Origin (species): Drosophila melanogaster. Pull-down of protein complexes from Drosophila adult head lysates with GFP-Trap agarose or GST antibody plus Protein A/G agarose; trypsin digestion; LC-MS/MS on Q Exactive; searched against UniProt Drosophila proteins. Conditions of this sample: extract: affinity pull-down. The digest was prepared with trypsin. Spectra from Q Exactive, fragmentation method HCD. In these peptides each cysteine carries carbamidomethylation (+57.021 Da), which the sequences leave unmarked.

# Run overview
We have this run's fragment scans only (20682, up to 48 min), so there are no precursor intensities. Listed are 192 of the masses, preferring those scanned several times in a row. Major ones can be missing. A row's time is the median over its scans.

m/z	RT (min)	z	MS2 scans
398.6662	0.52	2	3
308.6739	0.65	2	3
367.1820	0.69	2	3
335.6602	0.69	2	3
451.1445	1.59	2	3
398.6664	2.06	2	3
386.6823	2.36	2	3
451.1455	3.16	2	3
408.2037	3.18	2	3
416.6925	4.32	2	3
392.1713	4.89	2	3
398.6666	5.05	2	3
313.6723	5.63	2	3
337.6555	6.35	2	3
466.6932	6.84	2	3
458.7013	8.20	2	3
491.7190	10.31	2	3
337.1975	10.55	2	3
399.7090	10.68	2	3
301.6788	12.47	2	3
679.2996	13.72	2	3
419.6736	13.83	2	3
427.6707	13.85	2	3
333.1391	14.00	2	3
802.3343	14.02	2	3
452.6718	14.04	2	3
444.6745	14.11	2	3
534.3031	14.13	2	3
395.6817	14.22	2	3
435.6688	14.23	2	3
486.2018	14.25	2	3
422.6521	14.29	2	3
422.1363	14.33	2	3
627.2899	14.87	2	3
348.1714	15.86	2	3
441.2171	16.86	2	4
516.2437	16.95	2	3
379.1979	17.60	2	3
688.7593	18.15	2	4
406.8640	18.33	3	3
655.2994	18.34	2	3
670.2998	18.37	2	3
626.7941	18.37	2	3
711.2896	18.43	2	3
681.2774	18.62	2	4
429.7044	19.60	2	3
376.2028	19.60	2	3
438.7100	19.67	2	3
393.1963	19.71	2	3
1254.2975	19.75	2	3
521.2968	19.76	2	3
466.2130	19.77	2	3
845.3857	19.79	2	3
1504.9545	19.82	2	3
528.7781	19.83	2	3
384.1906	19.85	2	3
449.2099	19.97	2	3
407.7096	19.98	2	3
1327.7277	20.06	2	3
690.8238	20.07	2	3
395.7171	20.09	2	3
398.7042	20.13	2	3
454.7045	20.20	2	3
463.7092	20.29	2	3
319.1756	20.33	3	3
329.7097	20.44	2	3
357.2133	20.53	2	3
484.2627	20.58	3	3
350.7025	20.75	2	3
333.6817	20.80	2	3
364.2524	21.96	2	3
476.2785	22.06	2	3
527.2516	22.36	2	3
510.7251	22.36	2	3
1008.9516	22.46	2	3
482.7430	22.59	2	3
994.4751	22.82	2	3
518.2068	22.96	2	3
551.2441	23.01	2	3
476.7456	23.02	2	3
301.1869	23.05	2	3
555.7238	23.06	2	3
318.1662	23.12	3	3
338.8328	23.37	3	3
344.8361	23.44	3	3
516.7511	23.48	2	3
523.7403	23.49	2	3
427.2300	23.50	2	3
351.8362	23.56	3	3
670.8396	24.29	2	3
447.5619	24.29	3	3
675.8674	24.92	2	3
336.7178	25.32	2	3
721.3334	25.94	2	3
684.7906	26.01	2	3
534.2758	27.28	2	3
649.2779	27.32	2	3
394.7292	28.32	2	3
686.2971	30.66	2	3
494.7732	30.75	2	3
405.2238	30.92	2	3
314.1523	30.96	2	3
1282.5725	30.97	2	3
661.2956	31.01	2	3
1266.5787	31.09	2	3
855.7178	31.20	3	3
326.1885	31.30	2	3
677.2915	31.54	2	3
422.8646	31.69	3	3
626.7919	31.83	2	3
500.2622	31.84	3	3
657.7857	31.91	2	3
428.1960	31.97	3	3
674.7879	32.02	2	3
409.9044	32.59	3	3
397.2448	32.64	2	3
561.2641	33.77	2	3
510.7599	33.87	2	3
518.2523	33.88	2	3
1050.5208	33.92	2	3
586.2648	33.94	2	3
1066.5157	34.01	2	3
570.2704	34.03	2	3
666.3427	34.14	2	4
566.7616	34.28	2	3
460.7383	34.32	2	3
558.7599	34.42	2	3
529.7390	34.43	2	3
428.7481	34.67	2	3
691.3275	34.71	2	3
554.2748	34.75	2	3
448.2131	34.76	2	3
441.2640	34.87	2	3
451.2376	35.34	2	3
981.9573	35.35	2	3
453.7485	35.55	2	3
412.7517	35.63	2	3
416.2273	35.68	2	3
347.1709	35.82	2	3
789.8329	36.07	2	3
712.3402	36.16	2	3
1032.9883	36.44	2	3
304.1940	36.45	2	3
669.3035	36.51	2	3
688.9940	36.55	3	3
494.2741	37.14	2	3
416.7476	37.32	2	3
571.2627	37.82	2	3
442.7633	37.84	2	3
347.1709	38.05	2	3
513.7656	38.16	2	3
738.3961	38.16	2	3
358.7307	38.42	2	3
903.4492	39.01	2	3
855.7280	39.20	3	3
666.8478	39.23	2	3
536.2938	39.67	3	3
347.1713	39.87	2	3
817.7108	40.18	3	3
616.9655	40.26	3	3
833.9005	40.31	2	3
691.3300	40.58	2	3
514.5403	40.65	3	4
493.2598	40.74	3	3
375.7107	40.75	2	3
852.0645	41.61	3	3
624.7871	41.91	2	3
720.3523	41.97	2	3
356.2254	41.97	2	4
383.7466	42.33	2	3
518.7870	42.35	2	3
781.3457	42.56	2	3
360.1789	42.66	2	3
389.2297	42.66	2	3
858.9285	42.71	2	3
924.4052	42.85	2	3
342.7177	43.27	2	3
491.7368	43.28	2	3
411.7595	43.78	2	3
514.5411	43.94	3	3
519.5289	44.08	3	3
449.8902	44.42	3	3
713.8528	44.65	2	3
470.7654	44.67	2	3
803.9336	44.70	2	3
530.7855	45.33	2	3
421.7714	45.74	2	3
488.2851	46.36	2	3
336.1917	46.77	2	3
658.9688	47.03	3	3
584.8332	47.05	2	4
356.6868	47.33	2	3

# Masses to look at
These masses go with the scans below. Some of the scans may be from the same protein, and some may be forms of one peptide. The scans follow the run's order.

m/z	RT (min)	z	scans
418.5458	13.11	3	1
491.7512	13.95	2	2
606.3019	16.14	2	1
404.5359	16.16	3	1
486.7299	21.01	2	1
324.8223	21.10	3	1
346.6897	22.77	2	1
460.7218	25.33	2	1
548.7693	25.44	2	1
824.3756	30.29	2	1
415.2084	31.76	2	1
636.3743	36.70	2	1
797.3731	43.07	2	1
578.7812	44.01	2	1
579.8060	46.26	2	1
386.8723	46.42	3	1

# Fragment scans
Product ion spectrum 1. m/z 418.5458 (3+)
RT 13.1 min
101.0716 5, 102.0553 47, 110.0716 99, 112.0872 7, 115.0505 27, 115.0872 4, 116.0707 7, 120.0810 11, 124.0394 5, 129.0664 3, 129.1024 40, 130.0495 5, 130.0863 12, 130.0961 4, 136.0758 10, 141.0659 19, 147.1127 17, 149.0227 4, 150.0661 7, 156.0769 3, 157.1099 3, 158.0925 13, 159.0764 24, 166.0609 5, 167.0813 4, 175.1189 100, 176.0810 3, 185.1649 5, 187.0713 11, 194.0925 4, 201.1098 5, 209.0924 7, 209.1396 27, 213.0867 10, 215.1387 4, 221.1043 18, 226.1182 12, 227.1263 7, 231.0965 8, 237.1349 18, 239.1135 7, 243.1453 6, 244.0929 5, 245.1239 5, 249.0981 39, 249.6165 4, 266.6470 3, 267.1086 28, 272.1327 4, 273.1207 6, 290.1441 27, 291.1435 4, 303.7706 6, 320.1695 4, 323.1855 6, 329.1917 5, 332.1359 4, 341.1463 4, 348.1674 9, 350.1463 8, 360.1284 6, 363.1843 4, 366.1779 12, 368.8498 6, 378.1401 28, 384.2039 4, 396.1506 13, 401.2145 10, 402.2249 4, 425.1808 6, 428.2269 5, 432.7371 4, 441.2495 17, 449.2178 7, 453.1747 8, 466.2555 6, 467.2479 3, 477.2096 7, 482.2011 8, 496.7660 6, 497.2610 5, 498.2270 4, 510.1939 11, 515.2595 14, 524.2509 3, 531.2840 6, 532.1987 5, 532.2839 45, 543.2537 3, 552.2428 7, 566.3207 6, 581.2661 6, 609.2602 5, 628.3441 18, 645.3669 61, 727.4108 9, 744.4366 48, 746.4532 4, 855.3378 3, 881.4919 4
ID: GGEEHVLNKDR [0.99]
Protein: Larval serum protein 2 (Lsp2, Q24388)
Annotation: 175.1189 y1 | 110.0716 H immonium | 645.3669 y5 | 744.4366 y6 | 102.0553 E immonium | 532.2839 y4 | 249.0981 int. EH-H2O | 378.1401 int. EEH-H2O | 267.1086 int. EH | 209.1396 int. HV-CO | 115.0505 b2 | 290.1441 y2 | 159.0764 int. GE-CO | 628.3441 y5-NH3 | 237.1349 int. HV | 441.2495 y7^2 | 515.2595 y4-NH3 | 396.1506 int. EEH | 158.0925 y1-NH3 | 366.1779 int. EHV | 510.1939 b5 | 187.0713 int. GE | 401.2145 y3-NH3 | 727.4108 y6-NH3 | 348.1674 int. EHV-H2O | 453.1747 int. GEEH | 482.2011 a5 | 239.1135 int. EH-CO | 112.0872 R-NH3 immonium | 273.1207 y2-NH3 | 243.1453 int. NK | 581.2661 a6 | 496.7660 y8-H2O^2 | 323.1855 y5^2 | 497.2610 y8-NH3^2 | 609.2602 b6 | 244.0929 b3 | 201.1098 y3-NH3^2 | 432.7371 y7-NH3^2 | 272.1327 y2-H2O | 881.4919 y7 | 157.1099 y1-H2O | 266.6470 y4^2

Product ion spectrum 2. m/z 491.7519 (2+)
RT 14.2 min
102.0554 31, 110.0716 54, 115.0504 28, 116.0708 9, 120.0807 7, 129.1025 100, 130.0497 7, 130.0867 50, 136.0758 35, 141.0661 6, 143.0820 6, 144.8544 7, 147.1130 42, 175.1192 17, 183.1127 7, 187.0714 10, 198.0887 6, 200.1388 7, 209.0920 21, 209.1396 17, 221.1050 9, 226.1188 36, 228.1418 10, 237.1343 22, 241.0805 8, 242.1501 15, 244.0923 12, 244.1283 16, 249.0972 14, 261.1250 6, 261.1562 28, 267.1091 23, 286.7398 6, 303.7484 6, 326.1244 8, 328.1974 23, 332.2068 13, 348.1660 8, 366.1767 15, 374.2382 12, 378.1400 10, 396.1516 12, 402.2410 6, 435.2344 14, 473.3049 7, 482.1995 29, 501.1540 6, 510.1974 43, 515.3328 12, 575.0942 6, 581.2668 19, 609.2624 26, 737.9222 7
Compared with scan 1, the neutral mass is about 271.13 Da lighter. The peaks in common include that scan's b2, b3, b5 and b6. Shifted by that mass: scan 1's y4 to 261.1562 (y2 here), y5 to 374.2382 (y3 here), y6 to 473.3049 (y4 here).
ID: GGEEHVLNK [0.99]
Protein: Larval serum protein 2 (Lsp2, Q24388)
Annotation: 129.1025 y1-H2O | 110.0716 H immonium | 130.0867 y1-NH3 | 510.1974 b5 | 147.1130 y1 | 102.0554 E immonium | 482.1995 a5 | 115.0504 b2 | 261.1562 y2 | 609.2624 b6 | 581.2668 a6 | 244.1283 y2-NH3 | 366.1767 int. EHV | 244.0923 b3 | 396.1516 int. EEH | 374.2382 y3 | 378.1400 int. EEH-H2O | 348.1660 int. EHV-H2O | 473.3049 y4

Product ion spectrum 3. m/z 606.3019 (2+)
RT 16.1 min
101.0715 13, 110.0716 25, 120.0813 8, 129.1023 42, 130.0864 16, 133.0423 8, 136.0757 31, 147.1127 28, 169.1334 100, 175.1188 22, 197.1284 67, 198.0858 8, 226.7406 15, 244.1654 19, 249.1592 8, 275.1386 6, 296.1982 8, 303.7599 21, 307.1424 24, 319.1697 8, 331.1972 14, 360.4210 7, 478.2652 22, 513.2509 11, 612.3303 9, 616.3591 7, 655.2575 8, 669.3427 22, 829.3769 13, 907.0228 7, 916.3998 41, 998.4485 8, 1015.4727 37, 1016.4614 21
ID: PVVSCGVGHGSR [0.99]
Protein: Larval serum protein 2 (Lsp2, Q24388)
Annotation: 169.1334 a2 | 197.1284 b2 | 916.3998 y9 | 1015.4727 y10 | 110.0716 H immonium | 175.1188 y1 | 669.3427 y7 | 829.3769 y8 | 513.2509 y5 | 612.3303 y6 | 998.4485 y10-NH3 | 133.0423 C(cam) immonium | 296.1982 b3 | 319.1697 y3

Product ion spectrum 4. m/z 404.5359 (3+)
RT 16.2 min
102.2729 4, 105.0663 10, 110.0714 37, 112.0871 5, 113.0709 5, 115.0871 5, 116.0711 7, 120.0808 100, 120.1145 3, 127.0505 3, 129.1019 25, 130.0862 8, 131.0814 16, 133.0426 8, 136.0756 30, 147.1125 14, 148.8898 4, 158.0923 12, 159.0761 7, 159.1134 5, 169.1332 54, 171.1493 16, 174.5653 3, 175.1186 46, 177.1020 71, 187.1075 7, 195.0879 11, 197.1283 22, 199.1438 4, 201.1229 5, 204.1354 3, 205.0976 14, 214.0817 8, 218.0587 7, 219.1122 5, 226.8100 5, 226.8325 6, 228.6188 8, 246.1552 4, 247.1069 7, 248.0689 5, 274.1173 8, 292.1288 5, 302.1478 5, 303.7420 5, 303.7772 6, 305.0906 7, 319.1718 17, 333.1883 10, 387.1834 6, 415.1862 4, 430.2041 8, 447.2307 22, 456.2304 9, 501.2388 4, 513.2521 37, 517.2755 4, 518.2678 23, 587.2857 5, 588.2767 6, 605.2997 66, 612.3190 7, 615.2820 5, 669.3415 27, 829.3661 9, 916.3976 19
Same neutral mass as scan 3, at another charge and at about the same time. The peaks in common include that scan's b2, y1, y3, y5, y6, y7, y8 and y9.
ID: PVVSCGVGHGSR [0.99]
Protein: Larval serum protein 2 (Lsp2, Q24388)
Annotation: 169.1332 a2 | 175.1186 y1 | 513.2521 y5 | 110.0714 H immonium | 669.3415 y7 | 197.1283 b2 | 916.3976 y9 | 319.1718 y3 | 158.0923 y1-NH3 | 829.3661 y8 | 456.2304 y4 | 133.0426 C(cam) immonium | 228.6188 y4^2 | 612.3190 y6 | 305.0906 int. SCG | 112.0871 R-NH3 immonium | 302.1478 y3-NH3 | 415.1862 y8^2

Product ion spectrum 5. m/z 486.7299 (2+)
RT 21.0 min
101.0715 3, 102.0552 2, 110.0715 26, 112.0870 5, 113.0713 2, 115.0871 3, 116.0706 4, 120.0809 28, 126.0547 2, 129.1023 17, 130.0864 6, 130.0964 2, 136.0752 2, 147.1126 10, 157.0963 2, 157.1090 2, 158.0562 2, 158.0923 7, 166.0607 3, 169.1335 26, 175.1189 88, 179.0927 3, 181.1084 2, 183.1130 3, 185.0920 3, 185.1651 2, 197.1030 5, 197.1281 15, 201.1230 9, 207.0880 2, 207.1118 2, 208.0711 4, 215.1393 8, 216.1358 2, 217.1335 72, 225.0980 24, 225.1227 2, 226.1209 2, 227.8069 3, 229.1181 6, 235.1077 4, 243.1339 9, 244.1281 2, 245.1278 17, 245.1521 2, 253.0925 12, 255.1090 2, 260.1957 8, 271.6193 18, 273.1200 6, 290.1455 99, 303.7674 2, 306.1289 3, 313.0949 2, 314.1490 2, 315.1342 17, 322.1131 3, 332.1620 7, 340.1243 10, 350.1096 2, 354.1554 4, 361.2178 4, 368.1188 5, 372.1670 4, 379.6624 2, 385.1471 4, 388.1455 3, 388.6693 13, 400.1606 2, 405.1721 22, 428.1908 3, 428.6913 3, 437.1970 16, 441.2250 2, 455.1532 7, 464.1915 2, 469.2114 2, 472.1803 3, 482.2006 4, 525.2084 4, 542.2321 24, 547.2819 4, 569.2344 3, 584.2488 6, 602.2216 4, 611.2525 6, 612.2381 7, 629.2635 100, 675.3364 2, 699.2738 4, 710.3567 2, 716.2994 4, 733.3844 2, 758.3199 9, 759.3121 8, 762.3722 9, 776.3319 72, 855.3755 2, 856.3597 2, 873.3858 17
ID: VPFSHDDR [0.99]
Protein: Arginine kinase 1 (Argk1, P48610)
Annotation: 629.2635 y5 | 290.1455 y2 | 175.1189 y1 | 217.1335 int. PF-CO | 776.3319 y6 | 120.0809 F immonium | 110.0715 H immonium | 169.1335 a2 | 542.2321 y4 | 225.0980 int. SH | 405.1721 y3 | 271.6193 y4^2 | 315.1342 y5^2 | 873.3858 y7 | 245.1278 int. PF | 437.1970 y7^2 | 197.1281 b2 | 388.6693 y6^2 | 253.0925 int. HD | 340.1243 int. SHD | 758.3199 y6-H2O | 759.3121 y6-NH3 | 612.2381 y5-NH3 | 455.1532 int. SHDD | 158.0923 y1-NH3 | 332.1620 int. PFS | 611.2525 y5-H2O | 584.2488 int. PFSHD | 273.1200 y2-NH3 | 197.1030 int. SH-CO | 112.0870 R-NH3 immonium | 368.1188 int. HDD | 354.1554 int. FSH-H2O | 372.1670 int. FSH | 525.2084 y4-NH3 | 699.2738 int. PFSHDD | 235.1077 int. FS | 428.6913 y7-H2O^2 iso1 | 306.1289 y5-H2O^2 | 428.1908 y7-H2O^2 | 388.1455 y3-NH3 | 322.1131 int. SHD-H2O | 856.3597 y7-NH3 | 207.1118 int. FS-CO | 207.0880 int. SH-H2O | 314.1490 int. PFS-H2O | 855.3755 y7-H2O | 379.6624 y6-H2O^2 | 157.1090 y1-H2O

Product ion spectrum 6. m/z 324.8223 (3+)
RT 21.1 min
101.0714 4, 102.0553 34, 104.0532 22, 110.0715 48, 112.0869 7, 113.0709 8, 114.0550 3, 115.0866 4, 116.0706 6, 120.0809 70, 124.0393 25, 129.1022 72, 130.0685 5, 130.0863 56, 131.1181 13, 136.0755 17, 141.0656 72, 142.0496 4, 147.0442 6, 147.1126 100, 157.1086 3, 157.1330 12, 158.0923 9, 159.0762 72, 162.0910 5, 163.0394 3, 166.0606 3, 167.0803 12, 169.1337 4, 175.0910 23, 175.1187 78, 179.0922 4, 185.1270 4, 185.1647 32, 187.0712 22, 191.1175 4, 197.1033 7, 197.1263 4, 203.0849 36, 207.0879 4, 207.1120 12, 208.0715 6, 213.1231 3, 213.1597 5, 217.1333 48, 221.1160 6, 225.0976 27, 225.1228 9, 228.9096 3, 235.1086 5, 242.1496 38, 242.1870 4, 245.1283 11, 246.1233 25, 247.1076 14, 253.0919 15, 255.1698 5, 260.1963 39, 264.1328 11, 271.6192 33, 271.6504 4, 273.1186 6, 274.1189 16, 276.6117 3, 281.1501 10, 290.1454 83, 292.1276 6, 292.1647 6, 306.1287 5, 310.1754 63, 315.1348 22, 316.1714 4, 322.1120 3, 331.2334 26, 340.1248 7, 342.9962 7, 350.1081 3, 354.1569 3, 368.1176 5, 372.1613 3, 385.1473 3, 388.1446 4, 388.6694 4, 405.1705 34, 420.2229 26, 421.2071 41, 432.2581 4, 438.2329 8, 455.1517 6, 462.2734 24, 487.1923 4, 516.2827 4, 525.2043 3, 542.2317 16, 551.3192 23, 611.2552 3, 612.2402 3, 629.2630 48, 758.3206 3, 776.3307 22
The same neutral mass as scan 5, in a different charge state and at about the same time. The peaks in common include scan 5's y2, y3, y4, y4^2, y5, y5^2, y6 and y6^2.
ID: VPFSHDDR [0.99]
Protein: Arginine kinase 1 (Argk1, P48610)
Annotation: 290.1454 y2 | 175.1187 y1 | 120.0809 F immonium | 110.0715 H immonium | 629.2630 y5 | 405.1705 y3 | 271.6192 y4^2 | 776.3307 y6 | 315.1348 y5^2 | 542.2317 y4 | 158.0923 y1-NH3 | 340.1248 int. SHD | 112.0869 R-NH3 immonium | 273.1186 y2-NH3 | 455.1517 int. SHDD | 368.1176 int. HDD | 306.1287 y5-H2O^2 | 388.6694 y6^2 | 197.1263 b2 | 487.1923 int. FSHD | 388.1446 y3-NH3 | 169.1337 a2 | 322.1120 int. SHD-H2O | 611.2552 y5-H2O | 525.2043 y4-NH3 | 157.1086 y1-H2O | 612.2402 y5-NH3 | 758.3206 y6-H2O

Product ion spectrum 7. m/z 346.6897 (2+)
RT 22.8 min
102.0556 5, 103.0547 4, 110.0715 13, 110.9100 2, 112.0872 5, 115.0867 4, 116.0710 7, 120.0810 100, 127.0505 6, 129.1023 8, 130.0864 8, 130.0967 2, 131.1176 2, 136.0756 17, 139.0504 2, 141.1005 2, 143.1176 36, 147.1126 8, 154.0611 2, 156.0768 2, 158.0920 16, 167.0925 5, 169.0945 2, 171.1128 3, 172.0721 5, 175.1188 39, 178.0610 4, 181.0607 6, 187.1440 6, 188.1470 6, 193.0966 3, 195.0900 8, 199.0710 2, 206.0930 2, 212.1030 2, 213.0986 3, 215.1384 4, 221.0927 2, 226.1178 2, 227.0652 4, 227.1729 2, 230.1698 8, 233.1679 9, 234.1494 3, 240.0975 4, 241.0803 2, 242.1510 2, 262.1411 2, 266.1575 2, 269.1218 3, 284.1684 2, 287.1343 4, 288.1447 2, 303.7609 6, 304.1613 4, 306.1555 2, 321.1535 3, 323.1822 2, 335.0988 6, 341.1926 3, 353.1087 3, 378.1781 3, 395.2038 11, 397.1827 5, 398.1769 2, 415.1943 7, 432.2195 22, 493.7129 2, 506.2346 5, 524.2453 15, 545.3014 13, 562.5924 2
ID: no peptide assigned

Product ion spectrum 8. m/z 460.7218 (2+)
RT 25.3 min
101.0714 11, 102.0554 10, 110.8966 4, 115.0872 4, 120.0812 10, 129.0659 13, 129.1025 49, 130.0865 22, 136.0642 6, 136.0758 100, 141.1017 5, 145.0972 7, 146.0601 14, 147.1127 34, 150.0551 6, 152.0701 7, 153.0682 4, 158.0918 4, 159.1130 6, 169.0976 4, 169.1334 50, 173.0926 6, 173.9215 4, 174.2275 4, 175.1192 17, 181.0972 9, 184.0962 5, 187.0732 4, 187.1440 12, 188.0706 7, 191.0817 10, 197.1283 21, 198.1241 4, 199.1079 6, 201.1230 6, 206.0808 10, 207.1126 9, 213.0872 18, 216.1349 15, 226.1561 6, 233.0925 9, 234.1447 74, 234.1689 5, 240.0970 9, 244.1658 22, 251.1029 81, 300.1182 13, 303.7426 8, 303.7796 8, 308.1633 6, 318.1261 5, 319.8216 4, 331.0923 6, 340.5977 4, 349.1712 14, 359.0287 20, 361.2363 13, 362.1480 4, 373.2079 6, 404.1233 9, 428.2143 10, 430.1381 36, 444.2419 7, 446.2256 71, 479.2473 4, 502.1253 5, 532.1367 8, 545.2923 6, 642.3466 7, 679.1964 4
ID: DYPVPDSK [0.95]
Protein: Probable cytochrome P450 6d5 (Cyp6d5, Q9VFP1)
Annotation: 136.0758 Y immonium | 251.1029 a2 | 234.1447 y2 | 446.2256 y4 | 169.1334 int. PV-CO | 129.1025 y1-H2O | 147.1127 y1 | 130.0865 y1-NH3 | 197.1283 int. PV | 213.0872 int. PD | 216.1349 y2-H2O | 349.1712 y3 | 300.1182 int. PDS | 428.2143 y4-H2O | 642.3466 y6 | 545.2923 y5

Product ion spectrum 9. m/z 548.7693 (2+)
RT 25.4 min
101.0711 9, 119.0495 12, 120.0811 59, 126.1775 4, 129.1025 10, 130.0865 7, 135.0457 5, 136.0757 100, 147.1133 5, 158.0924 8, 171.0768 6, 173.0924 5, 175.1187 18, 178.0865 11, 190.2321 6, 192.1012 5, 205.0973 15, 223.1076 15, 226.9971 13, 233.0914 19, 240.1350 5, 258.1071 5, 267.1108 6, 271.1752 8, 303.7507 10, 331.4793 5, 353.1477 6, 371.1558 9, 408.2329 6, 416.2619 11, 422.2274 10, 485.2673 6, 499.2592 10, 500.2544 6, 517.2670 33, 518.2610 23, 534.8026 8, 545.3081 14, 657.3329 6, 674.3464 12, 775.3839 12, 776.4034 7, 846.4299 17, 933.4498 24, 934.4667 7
ID: YSATEEQLR [0.99]
Protein: FI22814p1 (CG12288-RA, S5NID7)
Annotation: 136.0757 Y immonium | 933.4498 y8 | 233.0914 b2-H2O | 175.1187 y1 | 846.4299 y7 | 223.1076 a2 | 545.3081 y4 | 674.3464 y5 | 775.3839 y6 | 416.2619 y3 | 101.0711 Q immonium | 271.1752 y2-NH3 | 158.0924 y1-NH3 | 173.0924 int. AT | 258.1071 int. EQ

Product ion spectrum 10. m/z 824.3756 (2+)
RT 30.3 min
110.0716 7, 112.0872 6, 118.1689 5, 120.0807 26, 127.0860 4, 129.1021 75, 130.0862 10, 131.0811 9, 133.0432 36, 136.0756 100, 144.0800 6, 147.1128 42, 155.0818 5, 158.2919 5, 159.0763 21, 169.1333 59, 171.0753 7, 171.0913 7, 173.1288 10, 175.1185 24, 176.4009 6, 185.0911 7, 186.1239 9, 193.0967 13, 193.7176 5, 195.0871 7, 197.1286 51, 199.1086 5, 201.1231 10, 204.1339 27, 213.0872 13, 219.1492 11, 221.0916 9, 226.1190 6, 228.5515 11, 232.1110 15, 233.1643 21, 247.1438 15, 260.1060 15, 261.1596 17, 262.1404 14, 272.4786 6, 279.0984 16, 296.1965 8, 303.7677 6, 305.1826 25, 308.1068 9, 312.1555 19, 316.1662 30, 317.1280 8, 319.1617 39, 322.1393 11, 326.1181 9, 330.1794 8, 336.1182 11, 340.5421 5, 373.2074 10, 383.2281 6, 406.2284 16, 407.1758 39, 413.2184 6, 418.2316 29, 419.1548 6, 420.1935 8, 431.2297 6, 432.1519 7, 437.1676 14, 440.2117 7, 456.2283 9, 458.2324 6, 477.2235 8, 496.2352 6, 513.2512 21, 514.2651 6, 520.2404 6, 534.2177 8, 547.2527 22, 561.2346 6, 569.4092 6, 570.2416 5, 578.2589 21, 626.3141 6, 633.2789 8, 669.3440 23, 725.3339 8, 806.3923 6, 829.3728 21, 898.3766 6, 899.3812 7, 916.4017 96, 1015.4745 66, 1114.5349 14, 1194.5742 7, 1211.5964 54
Against scan 3, this peptide measures about 436.15 Da heavier. Recurring here: that scan's y1, y5, y7, y8, y9 and y10. Shifted by that mass: scan 3's b2 to 633.2789 (b6 here).
ID: TGYDPVVSCGVGHGSR [0.90]
Protein: Larval serum protein 2 (Lsp2, Q24388)
Annotation: 136.0756 Y immonium | 916.4017 y9 | 1015.4745 y10 | 1211.5964 y12 | 133.0432 C(cam) immonium | 175.1185 y1 | 669.3440 y7 | 513.2512 y5 | 159.0763 b2 | 829.3728 y8 | 312.1555 int. DPV | 437.1676 b4 | 1114.5349 y11 | 336.1182 int. GYD | 322.1393 b3 | 456.2283 y4 | 131.0811 a2 | 317.1280 int. CGV | 296.1965 int. PVV | 633.2789 b6 | 534.2177 b5 | 1194.5742 y12-NH3 | 110.0716 H immonium | 899.3812 y9-NH3 | 383.2281 int. PVVS | 419.1548 b4-H2O | 112.0872 R-NH3 immonium

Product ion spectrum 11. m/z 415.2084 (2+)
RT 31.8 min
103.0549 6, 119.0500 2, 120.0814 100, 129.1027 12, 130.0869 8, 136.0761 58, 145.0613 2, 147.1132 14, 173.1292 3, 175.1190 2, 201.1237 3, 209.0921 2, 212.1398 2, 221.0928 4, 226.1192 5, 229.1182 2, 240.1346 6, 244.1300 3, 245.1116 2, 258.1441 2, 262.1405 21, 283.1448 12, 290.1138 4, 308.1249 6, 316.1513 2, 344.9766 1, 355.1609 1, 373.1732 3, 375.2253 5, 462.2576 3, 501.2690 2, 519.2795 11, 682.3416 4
ID: FYGSLDK [0.99]
Protein: Larval serum protein 2 (Lsp2, Q24388)
Annotation: 120.0814 F immonium | 136.0761 Y immonium | 262.1405 y2 | 147.1132 y1 | 129.1027 y1-H2O | 283.1448 a2 | 519.2795 y5 | 130.0869 y1-NH3 | 308.1249 int. YGS | 240.1346 int. GSL-H2O | 375.2253 y3 | 221.0928 int. YG | 682.3416 y6 | 290.1138 int. YGS-H2O | 244.1300 y2-H2O | 173.1292 int. SL-CO | 462.2576 y4 | 201.1237 int. SL | 373.1732 int. GSLD | 229.1182 int. LD | 145.0613 int. GS | 501.2690 y5-H2O | 245.1116 y2-NH3 | 316.1513 int. SLD | 258.1441 int. GSL

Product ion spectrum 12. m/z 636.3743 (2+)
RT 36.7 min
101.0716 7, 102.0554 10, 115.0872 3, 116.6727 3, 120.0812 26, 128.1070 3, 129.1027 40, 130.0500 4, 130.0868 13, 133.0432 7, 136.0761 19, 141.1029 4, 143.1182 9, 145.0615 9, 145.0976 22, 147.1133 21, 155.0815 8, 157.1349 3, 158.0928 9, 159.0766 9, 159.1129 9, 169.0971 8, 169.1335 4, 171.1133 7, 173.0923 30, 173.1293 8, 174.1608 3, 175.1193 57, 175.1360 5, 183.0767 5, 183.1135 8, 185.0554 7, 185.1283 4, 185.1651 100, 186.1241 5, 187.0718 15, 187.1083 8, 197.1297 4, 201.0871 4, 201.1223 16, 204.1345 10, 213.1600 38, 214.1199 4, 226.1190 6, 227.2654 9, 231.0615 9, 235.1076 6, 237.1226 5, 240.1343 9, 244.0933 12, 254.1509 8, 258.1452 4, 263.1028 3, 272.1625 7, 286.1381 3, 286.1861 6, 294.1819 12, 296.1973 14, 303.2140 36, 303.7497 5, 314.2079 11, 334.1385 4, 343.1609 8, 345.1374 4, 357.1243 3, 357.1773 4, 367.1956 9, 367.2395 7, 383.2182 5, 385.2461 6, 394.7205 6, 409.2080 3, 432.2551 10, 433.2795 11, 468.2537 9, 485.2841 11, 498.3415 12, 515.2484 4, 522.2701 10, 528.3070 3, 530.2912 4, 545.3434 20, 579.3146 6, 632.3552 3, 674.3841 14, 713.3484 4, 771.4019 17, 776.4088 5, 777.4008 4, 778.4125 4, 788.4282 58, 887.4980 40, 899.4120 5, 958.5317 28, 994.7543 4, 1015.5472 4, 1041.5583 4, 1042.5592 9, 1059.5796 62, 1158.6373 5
ID: LVTAVNEIEKR [0.90]
Protein: Arginine kinase 1 (Argk1, P48610)
Annotation: 185.1651 a2 | 1059.5796 y9 | 788.4282 y6 | 175.1193 y1 | 887.4980 y7 | 213.1600 b2 | 303.2140 y2 | 173.0923 int. TA | 958.5317 y8 | 145.0976 int. TA-CO | 545.3434 y4 | 771.4019 y6-NH3 | 201.1223 int. VT | 296.1973 b3-H2O | 674.3841 y5 | 244.0933 int. NE | 314.2079 b3 | 102.0554 E immonium | 432.2551 y3 | 1042.5592 y9-NH3 | 143.1182 int. AV-CO | 240.1343 int. EK-H2O | 158.0928 y1-NH3 | 254.1509 int. VTA-H2O | 183.1135 int. VT-H2O | 173.1293 int. VT-CO | 343.1609 int. VNE | 155.0815 int. TA-H2O | 171.1133 int. AV | 272.1625 int. VTA | 385.2461 b4 | 394.7205 y6^2 | 286.1861 y2-NH3 | 186.1241 int. VN-CO | 357.1773 int. NEI | 258.1452 int. EK | 214.1199 int. VN | 530.2912 y9^2

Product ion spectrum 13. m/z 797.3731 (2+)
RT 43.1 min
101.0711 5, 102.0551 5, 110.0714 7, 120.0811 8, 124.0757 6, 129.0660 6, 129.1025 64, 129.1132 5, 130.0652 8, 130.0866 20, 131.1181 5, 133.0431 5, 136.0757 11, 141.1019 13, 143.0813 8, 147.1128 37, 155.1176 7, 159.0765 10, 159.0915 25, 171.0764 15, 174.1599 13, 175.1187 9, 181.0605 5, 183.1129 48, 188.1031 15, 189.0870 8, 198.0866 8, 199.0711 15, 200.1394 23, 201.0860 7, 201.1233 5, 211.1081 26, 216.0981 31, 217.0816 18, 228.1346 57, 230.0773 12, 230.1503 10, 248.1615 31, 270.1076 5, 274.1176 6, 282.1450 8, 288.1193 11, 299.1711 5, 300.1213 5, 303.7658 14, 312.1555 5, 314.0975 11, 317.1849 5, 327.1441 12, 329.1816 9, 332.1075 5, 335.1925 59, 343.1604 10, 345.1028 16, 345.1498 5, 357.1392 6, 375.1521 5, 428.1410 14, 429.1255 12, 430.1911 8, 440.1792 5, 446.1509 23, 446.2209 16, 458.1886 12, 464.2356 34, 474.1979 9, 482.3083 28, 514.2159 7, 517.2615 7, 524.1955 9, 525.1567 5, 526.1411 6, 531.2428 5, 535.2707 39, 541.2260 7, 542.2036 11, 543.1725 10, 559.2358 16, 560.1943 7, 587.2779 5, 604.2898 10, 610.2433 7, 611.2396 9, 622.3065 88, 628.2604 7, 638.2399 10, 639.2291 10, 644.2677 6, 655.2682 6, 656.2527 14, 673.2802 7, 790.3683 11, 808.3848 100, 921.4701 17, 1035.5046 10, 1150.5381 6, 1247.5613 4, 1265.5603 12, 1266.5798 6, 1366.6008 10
ID: INTDDNIWSAESTK [0.99]
Protein: Probable cytochrome P450 6d5 (Cyp6d5, Q9VFP1)
Annotation: 808.3848 y7 | 622.3065 y6 | 129.1025 y1-H2O | 335.1925 y3 | 228.1346 b2 | 535.2707 y5 | 147.1128 y1 | 464.2356 y4 | 216.0981 int. NT | 248.1615 y2 | 211.1081 b2-NH3 | 159.0915 W immonium | 446.1509 int. NTDD | 200.1394 a2 | 130.0866 y1-NH3 | 217.0816 int. TD | 921.4701 y8 | 446.2209 y4-H2O | 345.1028 int. DDN | 559.2358 b5 | 199.0711 int. TD-H2O | 171.0764 int. ST-H2O | 188.1031 int. NT-CO | 656.2527 b6-NH3 | 458.1886 int. DDNI | 1265.5603 y11 | 230.0773 int. DN | 542.2036 b5-NH3 | 288.1193 int. SAE | 790.3683 y7-H2O | 314.0975 int. TDD-H2O | 343.1604 int. DNI | 1366.6008 y12 | 159.0765 int. SA | 604.2898 y6-H2O | 230.1503 y2-H2O | 1035.5046 y9 | 329.1816 b3 | 474.1979 int. WSAE | 189.0870 int. ST | 198.0866 int. NT-H2O | 201.0860 int. AE | 673.2802 b6 | 541.2260 b5-H2O | 517.2615 y5-H2O | 1150.5381 y10 | 655.2682 b6-H2O | 274.1176 int. WS | 375.1521 int. SAES | 102.0551 E immonium | 531.2428 a5 | 270.1076 int. SAE-H2O | 312.1555 b3-NH3 | 332.1075 int. TDD | 317.1849 y3-H2O | 1247.5613 y11-H2O

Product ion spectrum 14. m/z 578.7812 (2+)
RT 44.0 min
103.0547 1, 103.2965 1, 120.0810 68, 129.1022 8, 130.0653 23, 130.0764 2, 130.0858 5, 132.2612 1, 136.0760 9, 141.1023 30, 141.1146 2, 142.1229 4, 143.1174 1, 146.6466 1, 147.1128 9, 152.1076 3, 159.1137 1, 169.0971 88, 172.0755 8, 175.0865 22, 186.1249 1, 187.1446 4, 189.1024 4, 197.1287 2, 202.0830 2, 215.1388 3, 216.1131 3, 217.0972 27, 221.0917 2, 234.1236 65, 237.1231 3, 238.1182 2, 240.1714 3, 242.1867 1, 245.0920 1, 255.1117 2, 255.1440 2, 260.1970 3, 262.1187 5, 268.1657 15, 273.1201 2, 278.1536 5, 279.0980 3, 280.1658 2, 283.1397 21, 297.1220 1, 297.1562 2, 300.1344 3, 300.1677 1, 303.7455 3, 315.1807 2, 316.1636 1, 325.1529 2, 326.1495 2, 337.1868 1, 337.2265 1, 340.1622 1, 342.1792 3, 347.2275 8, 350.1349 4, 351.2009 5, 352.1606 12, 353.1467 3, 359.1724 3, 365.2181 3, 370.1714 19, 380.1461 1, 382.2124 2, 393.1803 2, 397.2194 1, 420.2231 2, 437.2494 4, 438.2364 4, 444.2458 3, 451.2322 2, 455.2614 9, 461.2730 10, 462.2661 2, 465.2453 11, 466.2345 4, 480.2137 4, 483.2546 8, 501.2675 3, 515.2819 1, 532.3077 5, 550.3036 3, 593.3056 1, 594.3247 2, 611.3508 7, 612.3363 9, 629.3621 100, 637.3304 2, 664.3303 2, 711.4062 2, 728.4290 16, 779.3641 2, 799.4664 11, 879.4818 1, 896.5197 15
ID: LTYDAISDMK [0.90]
Protein: Probable cytochrome P450 6d5 (Cyp6d5, Q9VFP1)
Annotation: 147.1128 y1 | 136.0760 Y immonium | 129.1022 y1-H2O | 278.1536 y2 | 130.0858 y1-NH3 | 187.1446 a2 | 480.2137 y4 | 215.1388 b2 | 197.1287 b2-H2O | 664.3303 y6 | 779.3641 y7 | 393.1803 y3 | 297.1562 y5^2 | 593.3056 y5
Looks chimeric with: NFPAVPANSLK [z=2] - 260.1970 y2 | 262.1187 b2 | 347.2275 y3 | 359.1724 b3 | 461.2730 y4 | 532.3077 y5 | 629.3621 y6 | 728.4290 y7 | 799.4664 y8 | 896.5197 y9

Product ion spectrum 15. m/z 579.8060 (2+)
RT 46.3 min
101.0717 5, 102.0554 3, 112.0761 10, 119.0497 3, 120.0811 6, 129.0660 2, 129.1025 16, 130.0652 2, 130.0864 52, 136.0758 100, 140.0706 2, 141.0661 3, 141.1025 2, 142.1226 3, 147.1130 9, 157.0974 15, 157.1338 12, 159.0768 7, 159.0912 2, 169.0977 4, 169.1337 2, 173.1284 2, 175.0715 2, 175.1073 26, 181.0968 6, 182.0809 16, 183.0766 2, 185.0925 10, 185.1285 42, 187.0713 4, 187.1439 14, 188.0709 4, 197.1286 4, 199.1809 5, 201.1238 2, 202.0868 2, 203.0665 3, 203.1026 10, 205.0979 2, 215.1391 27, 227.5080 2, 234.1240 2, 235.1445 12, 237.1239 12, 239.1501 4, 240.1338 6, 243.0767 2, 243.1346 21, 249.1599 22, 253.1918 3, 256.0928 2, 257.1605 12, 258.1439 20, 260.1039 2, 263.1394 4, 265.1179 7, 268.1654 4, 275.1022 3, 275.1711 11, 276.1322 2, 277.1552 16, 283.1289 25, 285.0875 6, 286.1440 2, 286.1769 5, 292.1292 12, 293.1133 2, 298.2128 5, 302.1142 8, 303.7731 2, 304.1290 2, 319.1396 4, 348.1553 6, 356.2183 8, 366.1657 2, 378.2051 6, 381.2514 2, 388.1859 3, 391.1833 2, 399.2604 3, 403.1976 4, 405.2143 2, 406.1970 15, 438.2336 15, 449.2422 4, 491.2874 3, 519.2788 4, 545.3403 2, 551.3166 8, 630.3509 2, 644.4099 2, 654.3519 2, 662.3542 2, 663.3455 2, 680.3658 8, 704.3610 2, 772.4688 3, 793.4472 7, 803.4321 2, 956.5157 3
ID: TTYLELYQK [0.99]
Protein: Larval serum protein 2 (Lsp2, Q24388)
Annotation: 136.0758 Y immonium | 130.0864 y1-NH3 | 175.1073 a2 | 258.1439 y2-NH3 | 129.1025 y1-H2O | 438.2336 y3 | 406.1970 int. YLE | 257.1605 y2-H2O | 275.1711 y2 | 203.1026 b2 | 185.0925 b2-H2O | 147.1130 y1 | 680.3658 y5 | 551.3166 y4 | 356.2183 int. LEL | 793.4472 y6 | 378.2051 int. TYL | 348.1553 b3-H2O | 101.0717 Q immonium | 519.2788 int. YLEL | 102.0554 E immonium | 956.5157 y7 | 388.1859 int. YLE-H2O | 405.2143 int. LYQ | 662.3542 y5-H2O | 366.1657 b3

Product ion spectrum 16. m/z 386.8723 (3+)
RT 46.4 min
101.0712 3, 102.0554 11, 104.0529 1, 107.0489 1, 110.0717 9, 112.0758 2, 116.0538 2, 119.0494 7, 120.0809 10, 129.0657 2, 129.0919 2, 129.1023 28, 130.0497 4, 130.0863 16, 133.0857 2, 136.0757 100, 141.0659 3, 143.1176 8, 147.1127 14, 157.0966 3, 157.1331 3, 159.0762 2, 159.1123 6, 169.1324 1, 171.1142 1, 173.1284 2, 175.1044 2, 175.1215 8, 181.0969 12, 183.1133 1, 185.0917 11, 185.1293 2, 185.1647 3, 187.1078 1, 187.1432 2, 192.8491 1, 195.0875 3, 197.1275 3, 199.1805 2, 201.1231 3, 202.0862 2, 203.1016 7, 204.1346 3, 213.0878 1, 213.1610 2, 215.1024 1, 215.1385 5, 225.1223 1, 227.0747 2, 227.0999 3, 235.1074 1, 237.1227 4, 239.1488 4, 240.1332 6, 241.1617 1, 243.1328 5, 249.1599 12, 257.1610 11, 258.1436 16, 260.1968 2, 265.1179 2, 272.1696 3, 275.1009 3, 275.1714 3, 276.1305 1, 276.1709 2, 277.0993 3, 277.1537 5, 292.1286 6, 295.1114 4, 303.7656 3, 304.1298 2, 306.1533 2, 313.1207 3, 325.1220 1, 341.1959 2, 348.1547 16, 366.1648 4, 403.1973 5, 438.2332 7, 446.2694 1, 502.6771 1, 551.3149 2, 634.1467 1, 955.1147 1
The same neutral mass as scan 15, at another charge and at about the same time. The peaks in common include scan 15's b2, b3, y1, y2, y3 and y4.
ID: TTYLELYQK [0.99]
Protein: Larval serum protein 2 (Lsp2, Q24388)
Annotation: 136.0757 Y immonium | 129.1023 y1-H2O | 348.1547 b3-H2O | 130.0863 y1-NH3 | 258.1436 y2-NH3 | 147.1127 y1 | 249.1599 int. YL-CO | 257.1610 y2-H2O | 102.0554 E immonium | 185.0917 b2-H2O | 203.1016 b2 | 438.2332 y3 | 292.1286 int. YQ | 243.1328 int. LE | 215.1385 int. LE-CO | 277.1537 int. YL | 237.1227 int. TY-CO | 366.1648 b3 | 275.1714 y2 | 101.0712 Q immonium | 175.1044 a2 | 265.1179 int. TY | 551.3149 y4 | 225.1223 int. LE-H2O

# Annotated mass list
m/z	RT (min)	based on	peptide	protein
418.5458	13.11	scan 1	GGEEHVLNKDR	Lsp2
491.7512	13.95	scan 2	GGEEHVLNK	Lsp2
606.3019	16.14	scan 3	PVVSCGVGHGSR	Lsp2
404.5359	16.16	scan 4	PVVSCGVGHGSR	Lsp2
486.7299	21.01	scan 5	VPFSHDDR	Argk1
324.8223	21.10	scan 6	VPFSHDDR	Argk1
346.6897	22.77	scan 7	unlabelled	-
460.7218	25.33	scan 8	DYPVPDSK	Cyp6d5
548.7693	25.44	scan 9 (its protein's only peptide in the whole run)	YSATEEQLR	FI22814p1 (S5NID7) (rests on one peptide)
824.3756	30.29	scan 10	TGYDPVVSCGVGHGSR	Lsp2
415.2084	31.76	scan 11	FYGSLDK	Lsp2
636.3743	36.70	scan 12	LVTAVNEIEKR	Argk1
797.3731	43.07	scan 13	INTDDNIWSAESTK	Cyp6d5
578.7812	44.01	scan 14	LTYDAISDMK	Cyp6d5
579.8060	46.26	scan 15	TTYLELYQK	Lsp2
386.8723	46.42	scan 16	TTYLELYQK	Lsp2

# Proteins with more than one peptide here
- Scans 1, 2, 3, 4, 10, 11, 15 and 16: 6 peptides of Larval serum protein 2 (Lsp2, Q24388). These scans cover residues 244-254, 368-374, 579-587 and 643-658 of its 701 residues.
- Scans 5, 6 and 12: 2 peptides of Arginine kinase 1 (Argk1, P48610). These scans cover residues 246-264 of its 356 residues.
- Scans 8, 13 and 14: 3 peptides of Probable cytochrome P450 6d5 (Cyp6d5, Q9VFP1). These scans cover residues 280-293, 355-364 and 390-397 of its 508 residues.